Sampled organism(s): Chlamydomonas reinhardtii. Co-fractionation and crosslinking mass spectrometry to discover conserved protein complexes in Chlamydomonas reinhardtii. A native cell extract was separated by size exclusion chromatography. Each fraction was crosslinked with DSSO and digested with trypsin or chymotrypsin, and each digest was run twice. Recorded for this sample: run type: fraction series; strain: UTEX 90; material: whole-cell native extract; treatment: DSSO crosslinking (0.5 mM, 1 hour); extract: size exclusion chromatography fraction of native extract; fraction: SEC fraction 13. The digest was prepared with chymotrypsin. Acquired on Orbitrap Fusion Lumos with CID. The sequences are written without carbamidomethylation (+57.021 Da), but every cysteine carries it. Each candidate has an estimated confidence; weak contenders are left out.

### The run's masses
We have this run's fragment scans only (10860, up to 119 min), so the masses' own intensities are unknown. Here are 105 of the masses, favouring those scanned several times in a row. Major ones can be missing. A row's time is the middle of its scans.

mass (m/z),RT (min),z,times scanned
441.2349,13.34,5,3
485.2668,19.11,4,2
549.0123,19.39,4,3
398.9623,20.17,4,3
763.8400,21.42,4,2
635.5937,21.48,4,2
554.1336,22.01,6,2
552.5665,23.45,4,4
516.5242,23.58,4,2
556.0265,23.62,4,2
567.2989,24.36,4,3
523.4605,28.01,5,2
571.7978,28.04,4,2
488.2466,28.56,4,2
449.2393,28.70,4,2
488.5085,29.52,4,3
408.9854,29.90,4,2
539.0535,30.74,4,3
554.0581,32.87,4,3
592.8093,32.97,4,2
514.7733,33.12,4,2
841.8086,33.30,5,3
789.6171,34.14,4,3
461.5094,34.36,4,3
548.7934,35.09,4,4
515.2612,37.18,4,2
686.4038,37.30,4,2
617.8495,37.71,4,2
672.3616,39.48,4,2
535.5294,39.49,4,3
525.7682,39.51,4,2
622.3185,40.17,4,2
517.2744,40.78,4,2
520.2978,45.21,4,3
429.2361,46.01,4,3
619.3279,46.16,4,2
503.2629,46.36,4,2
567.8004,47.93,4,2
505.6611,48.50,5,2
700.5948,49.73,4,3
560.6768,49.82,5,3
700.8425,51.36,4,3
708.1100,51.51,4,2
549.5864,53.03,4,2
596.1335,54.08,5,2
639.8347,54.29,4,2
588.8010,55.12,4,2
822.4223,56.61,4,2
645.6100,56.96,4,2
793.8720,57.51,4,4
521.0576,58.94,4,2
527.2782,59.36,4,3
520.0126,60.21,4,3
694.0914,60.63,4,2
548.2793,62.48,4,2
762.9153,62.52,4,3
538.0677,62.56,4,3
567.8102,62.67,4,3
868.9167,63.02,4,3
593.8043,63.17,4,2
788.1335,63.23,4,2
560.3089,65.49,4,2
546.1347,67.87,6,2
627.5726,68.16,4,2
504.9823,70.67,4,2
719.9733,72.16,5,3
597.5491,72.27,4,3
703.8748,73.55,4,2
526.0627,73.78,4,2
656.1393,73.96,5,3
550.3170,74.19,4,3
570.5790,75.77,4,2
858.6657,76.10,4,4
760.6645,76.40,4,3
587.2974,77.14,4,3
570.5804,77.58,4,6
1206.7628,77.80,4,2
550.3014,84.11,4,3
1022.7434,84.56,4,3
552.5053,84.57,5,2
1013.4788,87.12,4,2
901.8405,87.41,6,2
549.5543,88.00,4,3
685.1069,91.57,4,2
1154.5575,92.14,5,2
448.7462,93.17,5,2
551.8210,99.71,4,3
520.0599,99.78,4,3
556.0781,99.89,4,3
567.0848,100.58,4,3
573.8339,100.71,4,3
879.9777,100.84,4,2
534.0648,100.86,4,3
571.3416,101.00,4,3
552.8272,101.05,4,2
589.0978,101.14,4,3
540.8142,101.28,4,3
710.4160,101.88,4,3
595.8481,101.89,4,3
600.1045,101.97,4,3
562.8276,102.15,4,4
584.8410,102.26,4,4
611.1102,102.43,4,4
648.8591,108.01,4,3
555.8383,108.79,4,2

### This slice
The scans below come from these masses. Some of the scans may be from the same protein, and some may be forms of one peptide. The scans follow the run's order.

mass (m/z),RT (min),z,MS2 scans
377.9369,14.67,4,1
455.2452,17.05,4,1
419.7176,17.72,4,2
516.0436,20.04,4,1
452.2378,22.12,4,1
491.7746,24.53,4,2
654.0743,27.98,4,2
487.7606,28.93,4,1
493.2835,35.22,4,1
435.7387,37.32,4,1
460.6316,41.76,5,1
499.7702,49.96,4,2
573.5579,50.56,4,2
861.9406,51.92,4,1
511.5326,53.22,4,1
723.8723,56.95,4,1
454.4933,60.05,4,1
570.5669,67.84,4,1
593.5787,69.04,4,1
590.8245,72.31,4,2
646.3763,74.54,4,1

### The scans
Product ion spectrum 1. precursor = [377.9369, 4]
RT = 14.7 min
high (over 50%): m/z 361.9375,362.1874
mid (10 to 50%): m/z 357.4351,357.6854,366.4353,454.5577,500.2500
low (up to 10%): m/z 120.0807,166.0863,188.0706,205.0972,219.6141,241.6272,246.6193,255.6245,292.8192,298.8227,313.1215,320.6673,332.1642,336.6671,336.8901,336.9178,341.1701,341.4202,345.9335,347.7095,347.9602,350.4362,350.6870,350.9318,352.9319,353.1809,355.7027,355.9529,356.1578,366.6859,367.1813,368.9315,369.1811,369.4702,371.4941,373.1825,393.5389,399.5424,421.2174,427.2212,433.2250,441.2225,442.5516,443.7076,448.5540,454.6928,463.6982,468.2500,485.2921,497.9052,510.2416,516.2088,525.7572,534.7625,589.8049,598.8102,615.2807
Ion assignments:
ion	m/z
y1	166.0863
y2	313.1215
y5	615.2807
y7++	443.7076
y8++	500.2500
b3	373.1825
b4	510.2416
b4++	255.6245
b7+++	298.8227
b9++	534.7625
b10++	598.8102
b10+++	399.5424
b11+++	448.5540
y8-CH4SO++	468.2500
b3-NH3	356.1578
b4-H2O++	246.6193
b9-H2O++	525.7572
b10-H2O++	589.8049
prec-CH4SO++++	361.9375
immonium F	120.0807
prec-CH4SO++++ M+1	362.1874
Candidate: TRDHIRDSSKM[+15.9949]F
Probability: 0.99

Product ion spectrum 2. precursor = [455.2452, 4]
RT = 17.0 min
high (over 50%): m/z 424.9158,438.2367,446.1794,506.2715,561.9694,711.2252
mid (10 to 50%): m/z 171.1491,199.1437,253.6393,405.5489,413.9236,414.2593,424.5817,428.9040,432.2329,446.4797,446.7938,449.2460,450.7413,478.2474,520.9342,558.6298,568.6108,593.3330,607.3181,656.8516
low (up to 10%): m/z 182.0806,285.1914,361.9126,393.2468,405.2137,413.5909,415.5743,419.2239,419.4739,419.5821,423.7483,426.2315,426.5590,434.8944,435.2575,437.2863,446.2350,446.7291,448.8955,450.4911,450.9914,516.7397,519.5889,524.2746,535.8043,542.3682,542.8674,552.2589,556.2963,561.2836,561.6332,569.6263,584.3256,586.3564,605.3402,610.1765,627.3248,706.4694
Ion assignments:
ion	m/z
y1	182.0806
y4	506.2715
y4++	253.6393
y5	605.3402
b10++	607.3181
b10+++	405.2137
b11++	656.8516
b11+++	438.2367
prec-H2O++++	450.7413
prec-NH3++++	450.9914
internal-TQVP	426.2315
b10+++ M+1	405.5489
Candidate: RARIKEDDTQVPARY
Probability: 0.90

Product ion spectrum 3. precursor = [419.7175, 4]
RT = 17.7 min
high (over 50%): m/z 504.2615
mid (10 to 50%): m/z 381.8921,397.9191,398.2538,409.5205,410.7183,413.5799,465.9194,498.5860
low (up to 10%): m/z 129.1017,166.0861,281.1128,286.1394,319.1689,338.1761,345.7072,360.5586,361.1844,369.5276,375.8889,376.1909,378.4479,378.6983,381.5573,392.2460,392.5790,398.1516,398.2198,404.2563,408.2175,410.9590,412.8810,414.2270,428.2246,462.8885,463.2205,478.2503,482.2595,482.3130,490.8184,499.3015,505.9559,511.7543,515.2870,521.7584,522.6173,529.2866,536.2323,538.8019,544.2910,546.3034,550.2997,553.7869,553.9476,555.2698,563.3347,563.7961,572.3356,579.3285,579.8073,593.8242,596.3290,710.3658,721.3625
Ion assignments:
ion	m/z
y1	166.0861
y2	281.1128
y4	550.2997
y6	721.3625
y6++	361.1844
b8++	478.2503
b8+++	319.1689
b9+++	338.1761
b10+++	376.1909
b11+++	428.2246
b12+++	465.9194
b13+++	504.2615
b10-NH3++	555.2698
Candidate: TPRQKESQGNRIDF
Probability: 0.99

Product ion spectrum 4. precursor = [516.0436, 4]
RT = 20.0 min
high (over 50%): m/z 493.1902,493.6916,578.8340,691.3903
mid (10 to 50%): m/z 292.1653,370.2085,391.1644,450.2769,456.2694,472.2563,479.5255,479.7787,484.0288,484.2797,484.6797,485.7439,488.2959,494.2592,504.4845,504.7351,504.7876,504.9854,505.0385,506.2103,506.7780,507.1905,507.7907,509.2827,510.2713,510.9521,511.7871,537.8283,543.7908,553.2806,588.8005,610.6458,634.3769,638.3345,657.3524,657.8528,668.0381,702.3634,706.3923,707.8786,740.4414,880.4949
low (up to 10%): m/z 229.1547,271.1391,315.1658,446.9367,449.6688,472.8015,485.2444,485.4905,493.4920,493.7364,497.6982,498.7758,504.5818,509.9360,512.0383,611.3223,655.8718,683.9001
Ion assignments:
ion	m/z
y10++	494.2592
y11++	543.7908
y13++	657.3524
b9++	488.2959
b10++	537.8283
y10-NH3++	485.7439
b6-NH3	634.3769
b9-NH3++	479.7787
prec-NH3++++	511.7871
prec-NH3++++ M+1	512.0383
y13++ M+1	657.8528
Candidate: RRIPGAPNLVAASGGGRQRQ
Probability: 0.60
Not ruled out: something unlisted (0.40)

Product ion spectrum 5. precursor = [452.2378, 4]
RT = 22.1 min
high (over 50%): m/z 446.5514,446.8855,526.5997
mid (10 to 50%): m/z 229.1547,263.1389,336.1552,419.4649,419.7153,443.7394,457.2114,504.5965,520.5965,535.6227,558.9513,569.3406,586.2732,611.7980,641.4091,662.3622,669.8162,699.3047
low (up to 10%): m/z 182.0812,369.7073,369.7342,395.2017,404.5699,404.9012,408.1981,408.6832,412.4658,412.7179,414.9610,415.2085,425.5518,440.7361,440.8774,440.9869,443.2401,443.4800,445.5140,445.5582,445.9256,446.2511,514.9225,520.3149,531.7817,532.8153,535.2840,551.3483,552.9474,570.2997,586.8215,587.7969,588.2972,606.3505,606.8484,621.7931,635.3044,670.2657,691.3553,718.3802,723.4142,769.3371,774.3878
Ion assignments:
ion	m/z
y2	229.1547
y4	520.3149
y15+++	535.6227
b15+++	526.5997
b16+++	558.9513
b8-H2O++	412.7179
b13-NH3++	635.3044
Candidate: SNTPRTKGGLGGCKYPL
Probability: 0.90

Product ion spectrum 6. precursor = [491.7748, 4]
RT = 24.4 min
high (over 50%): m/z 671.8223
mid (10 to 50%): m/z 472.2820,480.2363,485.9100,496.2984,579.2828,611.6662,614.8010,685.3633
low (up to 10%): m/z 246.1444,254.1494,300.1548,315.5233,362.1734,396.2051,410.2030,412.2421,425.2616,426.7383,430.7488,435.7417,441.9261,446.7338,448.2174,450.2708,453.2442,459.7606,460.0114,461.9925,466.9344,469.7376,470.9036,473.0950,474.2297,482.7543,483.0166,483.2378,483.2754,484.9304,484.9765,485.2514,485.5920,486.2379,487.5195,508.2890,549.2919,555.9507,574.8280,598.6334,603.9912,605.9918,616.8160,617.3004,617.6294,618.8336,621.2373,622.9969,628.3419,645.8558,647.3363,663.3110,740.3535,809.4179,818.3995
Ion assignments:
ion	m/z
y3	425.2616
y4	496.2984
y14+++	508.2890
y17++++	459.7606
b13++	628.3419
b14++	685.3633
b18+++	611.6662
prec-NH3++++	487.5195
y17++++ M+1	460.0114
Candidate: GAANKGVVTRETANVARHL
Probability: 0.90

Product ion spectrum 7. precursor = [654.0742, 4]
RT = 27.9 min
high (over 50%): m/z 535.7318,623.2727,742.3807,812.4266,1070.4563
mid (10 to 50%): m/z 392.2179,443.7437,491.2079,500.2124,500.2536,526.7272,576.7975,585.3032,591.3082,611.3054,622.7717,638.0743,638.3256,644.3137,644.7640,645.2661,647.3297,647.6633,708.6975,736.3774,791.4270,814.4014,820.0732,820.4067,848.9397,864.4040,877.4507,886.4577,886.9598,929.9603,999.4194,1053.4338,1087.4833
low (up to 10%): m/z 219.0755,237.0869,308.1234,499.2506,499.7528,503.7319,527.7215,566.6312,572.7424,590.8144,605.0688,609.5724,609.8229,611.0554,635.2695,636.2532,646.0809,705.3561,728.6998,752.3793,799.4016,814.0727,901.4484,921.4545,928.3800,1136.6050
Ion assignments:
ion	m/z
y8++	443.7437
y15++	799.4016
y16++	877.4507
y16+++	585.3032
y20+++	728.6998
y21+++	752.3793
y23+++	814.4014
y23++++	611.0554
b17++	864.4040
b24+++	820.0732
prec-CH4SO++++	638.0743
y23++++ M+1	611.3054
prec-CH4SO++++ M+1	638.3256
b24+++ M+1	820.4067
Candidate: TADAAAACKRPAAEVEDAKTM[+15.9949]IAVH
Probability: 0.40
Not ruled out: something unlisted (0.60)

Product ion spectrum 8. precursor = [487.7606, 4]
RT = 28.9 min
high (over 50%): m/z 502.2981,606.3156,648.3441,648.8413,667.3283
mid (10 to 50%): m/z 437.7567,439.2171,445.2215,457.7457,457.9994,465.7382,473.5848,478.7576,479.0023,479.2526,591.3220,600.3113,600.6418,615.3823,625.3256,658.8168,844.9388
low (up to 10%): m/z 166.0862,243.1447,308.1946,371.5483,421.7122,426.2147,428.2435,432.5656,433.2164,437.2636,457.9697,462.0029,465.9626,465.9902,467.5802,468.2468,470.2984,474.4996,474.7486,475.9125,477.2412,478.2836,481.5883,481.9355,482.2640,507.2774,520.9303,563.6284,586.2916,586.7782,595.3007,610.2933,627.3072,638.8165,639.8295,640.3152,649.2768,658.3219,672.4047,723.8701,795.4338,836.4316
Ion assignments:
ion	m/z
y4	502.2981
y5	615.3823
y5++	308.1946
y6	672.4047
b10++	595.3007
b11++	638.8165
b11+++	426.2147
b12++	667.3283
b12+++	445.2215
b13++	723.8701
b14+++	520.9303
b15++	844.9388
b15+++	563.6284
b16+++	606.3156
b10-H2O++	586.2916
b12-H2O++	658.3219
b12-NH3++	658.8168
b15-NH3++	836.4316
internal-KN	243.1447
Candidate: NQKNSDKIFNSGINKQL
Probability: 0.90

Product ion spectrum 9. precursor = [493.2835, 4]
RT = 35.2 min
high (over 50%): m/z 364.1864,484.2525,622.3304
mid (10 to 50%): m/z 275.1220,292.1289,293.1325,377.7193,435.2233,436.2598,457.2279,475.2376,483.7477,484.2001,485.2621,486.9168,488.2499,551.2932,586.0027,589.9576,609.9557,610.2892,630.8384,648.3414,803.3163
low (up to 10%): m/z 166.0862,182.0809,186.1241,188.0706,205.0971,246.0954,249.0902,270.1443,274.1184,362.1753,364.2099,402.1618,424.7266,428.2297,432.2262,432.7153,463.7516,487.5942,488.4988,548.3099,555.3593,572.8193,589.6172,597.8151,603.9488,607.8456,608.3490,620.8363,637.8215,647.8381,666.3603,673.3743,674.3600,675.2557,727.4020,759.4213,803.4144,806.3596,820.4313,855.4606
Ion assignments: none
Candidate: no reliable match

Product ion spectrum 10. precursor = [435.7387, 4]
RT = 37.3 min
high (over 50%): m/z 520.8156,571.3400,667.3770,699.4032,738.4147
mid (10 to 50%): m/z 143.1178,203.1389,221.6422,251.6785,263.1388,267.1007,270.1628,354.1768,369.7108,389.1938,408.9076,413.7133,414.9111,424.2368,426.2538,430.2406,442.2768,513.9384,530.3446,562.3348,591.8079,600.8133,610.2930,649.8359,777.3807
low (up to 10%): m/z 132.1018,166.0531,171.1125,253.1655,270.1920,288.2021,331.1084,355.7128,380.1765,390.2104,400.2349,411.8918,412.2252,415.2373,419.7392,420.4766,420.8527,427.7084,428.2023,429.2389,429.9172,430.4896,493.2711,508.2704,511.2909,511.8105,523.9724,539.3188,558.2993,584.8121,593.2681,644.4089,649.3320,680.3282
Ion assignments:
ion	m/z
y1	132.1018
y2	288.2021
y4	442.2768
y4++	221.6422
y10++	600.8133
y13+++	513.9384
b5	539.3188
b5++	270.1628
b9++	511.2909
b10++	584.8121
b10+++	390.2104
b11++	649.3320
y2-H2O	270.1920
y10-H2O++	591.8079
b11++ M+1	649.8359
Candidate: AKPLEPKWAM[+15.9949]EPGRL at M+1
Probability: 0.90

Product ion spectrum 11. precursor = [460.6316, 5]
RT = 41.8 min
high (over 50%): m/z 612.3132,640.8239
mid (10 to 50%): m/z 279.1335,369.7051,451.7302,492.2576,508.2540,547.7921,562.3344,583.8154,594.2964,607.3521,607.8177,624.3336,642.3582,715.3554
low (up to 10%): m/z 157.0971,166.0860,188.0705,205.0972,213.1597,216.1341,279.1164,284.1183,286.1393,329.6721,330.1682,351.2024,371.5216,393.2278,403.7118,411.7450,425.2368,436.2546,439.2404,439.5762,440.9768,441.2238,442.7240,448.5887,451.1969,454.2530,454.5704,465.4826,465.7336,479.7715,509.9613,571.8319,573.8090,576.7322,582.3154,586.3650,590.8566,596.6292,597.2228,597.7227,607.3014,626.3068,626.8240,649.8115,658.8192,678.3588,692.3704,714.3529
Ion assignments:
ion	m/z
y1	205.0972
y3	441.2238
y10++	594.2964
y11++	658.8192
b8++	442.7240
b9++	492.2576
b10+++	371.5216
b12++	649.8115
b16+++	596.6292
Candidate: ACKRPAAEVEDAKTM[+15.9949]IAVHW
Probability: 0.90

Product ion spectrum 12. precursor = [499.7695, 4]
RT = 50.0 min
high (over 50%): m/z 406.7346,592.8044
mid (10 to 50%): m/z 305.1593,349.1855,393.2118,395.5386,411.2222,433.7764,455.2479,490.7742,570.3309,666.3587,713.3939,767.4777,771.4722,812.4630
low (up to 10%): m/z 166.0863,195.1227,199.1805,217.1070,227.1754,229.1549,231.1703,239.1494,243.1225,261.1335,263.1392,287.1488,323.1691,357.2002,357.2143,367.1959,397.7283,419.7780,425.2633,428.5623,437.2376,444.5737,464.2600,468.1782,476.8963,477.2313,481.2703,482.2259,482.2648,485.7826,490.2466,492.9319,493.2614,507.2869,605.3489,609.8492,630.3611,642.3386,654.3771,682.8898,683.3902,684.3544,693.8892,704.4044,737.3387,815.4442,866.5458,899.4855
Ion assignments:
ion	m/z
y5+++	229.1549
y10++	592.8044
y10+++	395.5386
y11++	642.3386
y11+++	428.5623
b6	713.3939
b6++	357.2002
b7	812.4630
b7++	406.7346
b2-NH3	239.1494
b7-H2O++	397.7283
Candidate: RVSELQVPGDDDQRLRL
Probability: 0.60
Not ruled out: something unlisted (0.40)

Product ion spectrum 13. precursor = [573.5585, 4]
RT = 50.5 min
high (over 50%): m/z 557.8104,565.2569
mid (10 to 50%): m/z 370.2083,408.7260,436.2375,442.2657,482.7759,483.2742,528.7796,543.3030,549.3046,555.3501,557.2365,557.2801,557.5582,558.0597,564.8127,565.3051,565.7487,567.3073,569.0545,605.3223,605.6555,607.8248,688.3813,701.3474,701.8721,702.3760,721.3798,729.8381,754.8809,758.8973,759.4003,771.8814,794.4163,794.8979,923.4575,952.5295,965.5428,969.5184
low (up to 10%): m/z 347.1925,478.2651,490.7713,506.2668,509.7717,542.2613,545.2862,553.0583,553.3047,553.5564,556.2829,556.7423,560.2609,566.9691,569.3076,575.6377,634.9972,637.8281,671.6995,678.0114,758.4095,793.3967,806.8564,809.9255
Ion assignments:
ion	m/z
y4	478.2651
y5	549.3046
b9++	509.7717
b13++	701.8721
b18+++	605.3223
b20+++	671.6995
y9-H2O++	436.2375
prec-CH4SO++++	557.5582
prec-H2O++++	569.0545
prec-NH3++++	569.3076
prec-CH4SO++++ M+1	557.8104
prec-CH4SO++++ M+2	558.0597
b18+++ M+1	605.6555
b13++ M+1	702.3760
Candidate: TKM[+15.9949]RVDTGILGVDPATAAAKPY
Probability: 0.90

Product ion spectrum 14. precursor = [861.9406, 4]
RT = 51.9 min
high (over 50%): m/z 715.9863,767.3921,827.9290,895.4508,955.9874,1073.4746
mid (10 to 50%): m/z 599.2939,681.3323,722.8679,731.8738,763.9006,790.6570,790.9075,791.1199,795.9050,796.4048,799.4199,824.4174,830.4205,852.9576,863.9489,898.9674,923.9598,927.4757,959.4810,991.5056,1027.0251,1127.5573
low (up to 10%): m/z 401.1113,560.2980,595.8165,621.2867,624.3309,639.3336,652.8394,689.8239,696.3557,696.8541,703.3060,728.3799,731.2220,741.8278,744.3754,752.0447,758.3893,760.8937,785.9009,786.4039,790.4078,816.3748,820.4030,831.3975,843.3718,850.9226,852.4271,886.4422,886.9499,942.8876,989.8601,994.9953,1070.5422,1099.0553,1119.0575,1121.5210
Ion assignments:
ion	m/z
y14++	728.3799
y15++	763.9006
y16++	799.4199
y17++	827.9290
y19++	898.9674
y20++	927.4757
y21++	955.9874
y22++	991.5056
y23++	1027.0251
y24++	1070.5422
y25++	1099.0553
y26++	1127.5573
y26+++	752.0447
b13++	560.2980
b14++	595.8165
b15++	624.3309
b16++	652.8394
b17++	696.3557
b18++	731.8738
b19++	767.3921
b20++	795.9050
b21++	824.4174
b23++	895.4508
b24++	923.9598
b25++	959.4810
b26++	994.9953
y16-H2O++	790.4078
y16-NH3++	790.9075
y26-NH3++	1119.0575
b18-H2O++	722.8679
b19-H2O++	758.3893
b22-H2O++	850.9226
b23-H2O++	886.4422
b17++ M+1	696.8541
b20++ M+1	796.4048
b23-H2O++ M+1	886.9499
Candidate: GLDPRVGGGPAAAAGGSAAGGAAGAAPVVGADEGAERSRL at M+1
Probability: 0.90

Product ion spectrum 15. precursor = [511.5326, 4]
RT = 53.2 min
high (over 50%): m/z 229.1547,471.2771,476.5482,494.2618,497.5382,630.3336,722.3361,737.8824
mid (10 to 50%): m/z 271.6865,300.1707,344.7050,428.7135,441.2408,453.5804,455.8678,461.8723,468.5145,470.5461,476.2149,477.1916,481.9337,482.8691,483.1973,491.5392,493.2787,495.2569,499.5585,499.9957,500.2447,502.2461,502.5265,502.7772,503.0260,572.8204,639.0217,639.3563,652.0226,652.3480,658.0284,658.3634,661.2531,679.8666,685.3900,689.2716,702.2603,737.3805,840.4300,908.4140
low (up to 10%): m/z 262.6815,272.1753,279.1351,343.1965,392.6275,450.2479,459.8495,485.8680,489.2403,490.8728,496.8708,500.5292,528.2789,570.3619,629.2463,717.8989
Ion assignments:
ion	m/z
y10++	572.8204
y11++	630.3336
y12++	679.8666
y12+++	453.5804
y13++	737.3805
y17+++	639.0217
y18+++	658.0284
b6	570.3619
b7	685.3900
b7++	343.1965
b9++	450.2479
b9-H2O++	441.2408
y17+++ M+1	639.3563
y18+++ M+1	658.3634
y13++ M+1	737.8824
Candidate: AGSKIIDVDNSVKADRELL
Probability: 0.90

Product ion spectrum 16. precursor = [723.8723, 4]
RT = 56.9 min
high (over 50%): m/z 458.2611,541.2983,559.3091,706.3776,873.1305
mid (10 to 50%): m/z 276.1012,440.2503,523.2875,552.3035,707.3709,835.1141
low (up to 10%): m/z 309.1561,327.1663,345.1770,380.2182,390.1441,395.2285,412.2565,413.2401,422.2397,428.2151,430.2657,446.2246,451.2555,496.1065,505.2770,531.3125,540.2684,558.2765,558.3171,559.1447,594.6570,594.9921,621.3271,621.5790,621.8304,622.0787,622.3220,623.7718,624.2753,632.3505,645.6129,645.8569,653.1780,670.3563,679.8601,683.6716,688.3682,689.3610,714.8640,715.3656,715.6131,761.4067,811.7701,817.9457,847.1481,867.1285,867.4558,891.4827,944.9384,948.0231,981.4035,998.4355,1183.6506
Ion assignments: none
Candidate: no reliable match

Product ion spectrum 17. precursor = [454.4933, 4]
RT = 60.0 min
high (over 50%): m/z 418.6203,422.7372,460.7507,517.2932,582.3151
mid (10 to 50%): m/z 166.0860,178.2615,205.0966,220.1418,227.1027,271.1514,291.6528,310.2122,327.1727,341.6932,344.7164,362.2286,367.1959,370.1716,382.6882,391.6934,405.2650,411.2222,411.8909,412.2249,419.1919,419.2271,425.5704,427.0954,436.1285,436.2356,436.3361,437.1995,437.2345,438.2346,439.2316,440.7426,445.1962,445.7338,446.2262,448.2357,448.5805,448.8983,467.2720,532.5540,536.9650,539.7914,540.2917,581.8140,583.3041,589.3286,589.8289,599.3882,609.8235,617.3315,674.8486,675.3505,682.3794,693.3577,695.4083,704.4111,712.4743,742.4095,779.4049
Ion assignments:
ion	m/z
y1	166.0860
y5	693.3577
y7++	460.7507
y8++	517.2932
y9++	581.8140
y10++	617.3315
y10+++	411.8909
y11++	674.8486
b2	271.1514
b4	467.2720
b5++	291.6528
b6++	327.1727
b7++	391.6934
b8++	448.2357
y5-H2O	675.3505
b7-H2O++	382.6882
b8-H2O++	439.2316
y9++ M+1	582.3151
Candidate: NRPVDAELAREIREF
Probability: 0.99

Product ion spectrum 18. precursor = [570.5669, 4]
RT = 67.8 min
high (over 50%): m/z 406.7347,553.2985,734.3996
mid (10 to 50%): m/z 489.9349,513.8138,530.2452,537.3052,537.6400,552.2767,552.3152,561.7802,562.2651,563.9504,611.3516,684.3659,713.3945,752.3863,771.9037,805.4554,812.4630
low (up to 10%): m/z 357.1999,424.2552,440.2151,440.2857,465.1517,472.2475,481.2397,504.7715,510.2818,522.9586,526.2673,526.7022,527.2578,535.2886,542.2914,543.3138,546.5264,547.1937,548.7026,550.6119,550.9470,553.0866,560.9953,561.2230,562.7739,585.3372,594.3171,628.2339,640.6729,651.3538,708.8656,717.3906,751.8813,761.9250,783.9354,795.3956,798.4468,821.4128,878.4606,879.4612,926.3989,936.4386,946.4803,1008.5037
Ion assignments:
ion	m/z
y13++	734.3996
y13+++	489.9349
y14++	783.9354
y14+++	522.9586
b4	472.2475
b5	585.3372
b6	713.3945
b6++	357.1999
b7	812.4630
b7++	406.7347
Candidate: RVSELQVPGDDDQRLRLAVL
Probability: 0.60
Not ruled out: something unlisted (0.40)

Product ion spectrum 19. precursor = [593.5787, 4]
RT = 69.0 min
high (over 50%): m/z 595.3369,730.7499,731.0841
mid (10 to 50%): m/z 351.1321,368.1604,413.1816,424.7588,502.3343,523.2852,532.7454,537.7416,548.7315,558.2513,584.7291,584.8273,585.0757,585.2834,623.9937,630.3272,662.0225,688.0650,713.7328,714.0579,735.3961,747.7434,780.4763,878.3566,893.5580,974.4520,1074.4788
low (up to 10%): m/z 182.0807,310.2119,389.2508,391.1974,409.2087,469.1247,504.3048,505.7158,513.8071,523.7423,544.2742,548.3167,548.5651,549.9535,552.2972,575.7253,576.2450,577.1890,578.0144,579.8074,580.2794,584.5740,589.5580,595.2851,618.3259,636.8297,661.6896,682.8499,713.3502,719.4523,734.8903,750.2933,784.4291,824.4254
Ion assignments:
ion	m/z
y3	389.2508
y4	502.3343
b13++	734.8903
b14++	784.4291
b14+++	523.2852
b15+++	552.2972
b17+++	623.9937
b18+++	661.6896
b18+++ M+1	662.0225
b13++ M+1	735.3961
Candidate: KREEEILTAQAAQVSSQIRTL
Probability: 0.90

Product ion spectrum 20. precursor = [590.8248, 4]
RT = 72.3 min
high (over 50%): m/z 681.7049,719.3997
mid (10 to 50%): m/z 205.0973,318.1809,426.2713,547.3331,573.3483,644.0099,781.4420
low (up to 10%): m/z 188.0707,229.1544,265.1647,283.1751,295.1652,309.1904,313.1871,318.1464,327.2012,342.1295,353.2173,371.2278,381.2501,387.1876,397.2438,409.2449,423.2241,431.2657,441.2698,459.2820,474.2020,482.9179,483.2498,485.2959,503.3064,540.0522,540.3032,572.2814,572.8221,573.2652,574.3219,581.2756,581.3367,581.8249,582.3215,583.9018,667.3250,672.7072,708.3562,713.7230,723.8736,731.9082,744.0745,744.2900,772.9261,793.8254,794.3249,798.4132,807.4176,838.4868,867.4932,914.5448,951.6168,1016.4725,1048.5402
Relative to scan 8, the neutral mass is about 412.26 Da heavier. Shared peaks include that scan's b12++ and b13++. Moved by the same mass: scan 8's y4 to 914.5448 (y7 here).
Ion assignments:
ion	m/z
y1	205.0973
y2	318.1809
y3	431.2657
y7	914.5448
b5	572.2814
b12++	667.3250
b13++	723.8736
b13+++	482.9179
b17+++	644.0099
b18+++	681.7049
b19+++	719.3997
b13+++ M+1	483.2498
Candidate: NQKNSDKIFNSGINKQLILW
Probability: 0.90

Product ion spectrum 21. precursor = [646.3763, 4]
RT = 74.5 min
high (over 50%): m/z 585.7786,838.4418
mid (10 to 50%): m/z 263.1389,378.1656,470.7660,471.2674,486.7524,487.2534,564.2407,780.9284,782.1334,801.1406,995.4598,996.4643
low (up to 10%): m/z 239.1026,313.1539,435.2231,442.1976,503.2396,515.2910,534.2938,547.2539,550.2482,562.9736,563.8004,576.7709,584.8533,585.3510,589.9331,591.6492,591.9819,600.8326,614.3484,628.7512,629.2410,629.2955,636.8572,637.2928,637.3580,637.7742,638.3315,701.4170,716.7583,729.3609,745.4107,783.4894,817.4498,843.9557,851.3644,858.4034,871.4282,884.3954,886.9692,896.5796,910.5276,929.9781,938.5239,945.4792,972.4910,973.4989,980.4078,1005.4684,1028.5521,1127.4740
Ion assignments:
ion	m/z
y2	239.1026
y4	435.2231
y5	534.2938
y16++	843.9557
y16+++	562.9736
y23++++	614.3484
b7	783.4894
b8	896.5796
b17++	910.5276
b20+++	716.7583
b22+++	782.1334
b23+++	801.1406
Candidate: KIILISDIPNVGKEGEIKTVPVGY
Probability: 0.80
Not ruled out: something unlisted (0.20)

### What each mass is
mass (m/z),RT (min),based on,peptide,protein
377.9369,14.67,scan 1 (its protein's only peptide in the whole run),TRDHIRDSSKM[+15.9949]F,50S ribosomal protein L35 (A8JEP1) (rests on one peptide)
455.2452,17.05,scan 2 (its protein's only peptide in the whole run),RARIKEDDTQVPARY,Prolyl endopeptidase (A0A2K3CNQ9) (rests on one peptide)
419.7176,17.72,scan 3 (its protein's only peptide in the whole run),TPRQKESQGNRIDF,M23ase beta-sheet core domain-containing protein (A0A2K3E6D8) (rests on one peptide)
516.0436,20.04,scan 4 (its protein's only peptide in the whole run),RRIPGAPNLVAASGGGRQRQ (uncertain),"Uncharacterized protein (A0A2K3CPR2), if the peptide is right (rests on one peptide)"
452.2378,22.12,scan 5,SNTPRTKGGLGGCKYPL,Peroxiredoxin (A8I2V3)
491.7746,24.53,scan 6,GAANKGVVTRETANVARHL,Uncharacterized protein (A0A2K3E4N7)
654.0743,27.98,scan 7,TADAAAACKRPAAEVEDAKTM[+15.9949]IAVH (only a guess),"h43, if the peptide is right"
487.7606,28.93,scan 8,NQKNSDKIFNSGINKQL,PDI
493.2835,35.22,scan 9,no label,-
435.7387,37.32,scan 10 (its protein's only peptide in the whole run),AKPLEPKWAM[+15.9949]EPGRL at M+1,Pyrrolo-quinoline quinone repeat domain-containing protein (A0A2K3E5W3) (rests on one peptide)
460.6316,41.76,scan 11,ACKRPAAEVEDAKTM[+15.9949]IAVHW,h43
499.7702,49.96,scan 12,RVSELQVPGDDDQRLRL (uncertain),"Bifunctional lysine-specific demethylase and histidyl-hydroxylase (A0A2K3DLP9), if the peptide is right"
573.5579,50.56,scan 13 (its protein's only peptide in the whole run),TKM[+15.9949]RVDTGILGVDPATAAAKPY,STA6 (rests on one peptide)
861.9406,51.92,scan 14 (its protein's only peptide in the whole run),GLDPRVGGGPAAAAGGSAAGGAAGAAPVVGADEGAERSRL at M+1,Peptidase S59 domain-containing protein (A0A2K3E0Z7) (rests on one peptide)
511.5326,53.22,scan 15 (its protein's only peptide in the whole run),AGSKIIDVDNSVKADRELL,Translocon Sec61/SecY plug domain-containing protein (A8IEL6) (rests on one peptide)
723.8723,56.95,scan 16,no label,-
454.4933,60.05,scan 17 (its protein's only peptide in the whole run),NRPVDAELAREIREF,MGS-like domain-containing protein (A0A2K3D597) (rests on one peptide)
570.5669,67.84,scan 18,RVSELQVPGDDDQRLRLAVL (uncertain),"Bifunctional lysine-specific demethylase and histidyl-hydroxylase (A0A2K3DLP9), if the peptide is right"
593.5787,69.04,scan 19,KREEEILTAQAAQVSSQIRTL,Uncharacterized protein (A0A2K3E4N7)
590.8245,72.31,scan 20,NQKNSDKIFNSGINKQLILW,PDI
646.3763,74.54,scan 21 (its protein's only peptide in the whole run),KIILISDIPNVGKEGEIKTVPVGY (uncertain),"Large ribosomal subunit protein bL9c (A0A2K3D5T7), if the peptide is right (rests on one peptide)"

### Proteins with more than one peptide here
- Scans 6 and 19: 2 peptides of Uncharacterized protein (CHLRE_01g001100v5, A0A2K3E4N7). These scans cover residues 238-256 and 326-346 of its 681 residues.
- Scans 8 and 20: 2 peptides of Protein disulfide-isomerase (PDI, O48949). These scans cover residues 268-287 of its 532 residues.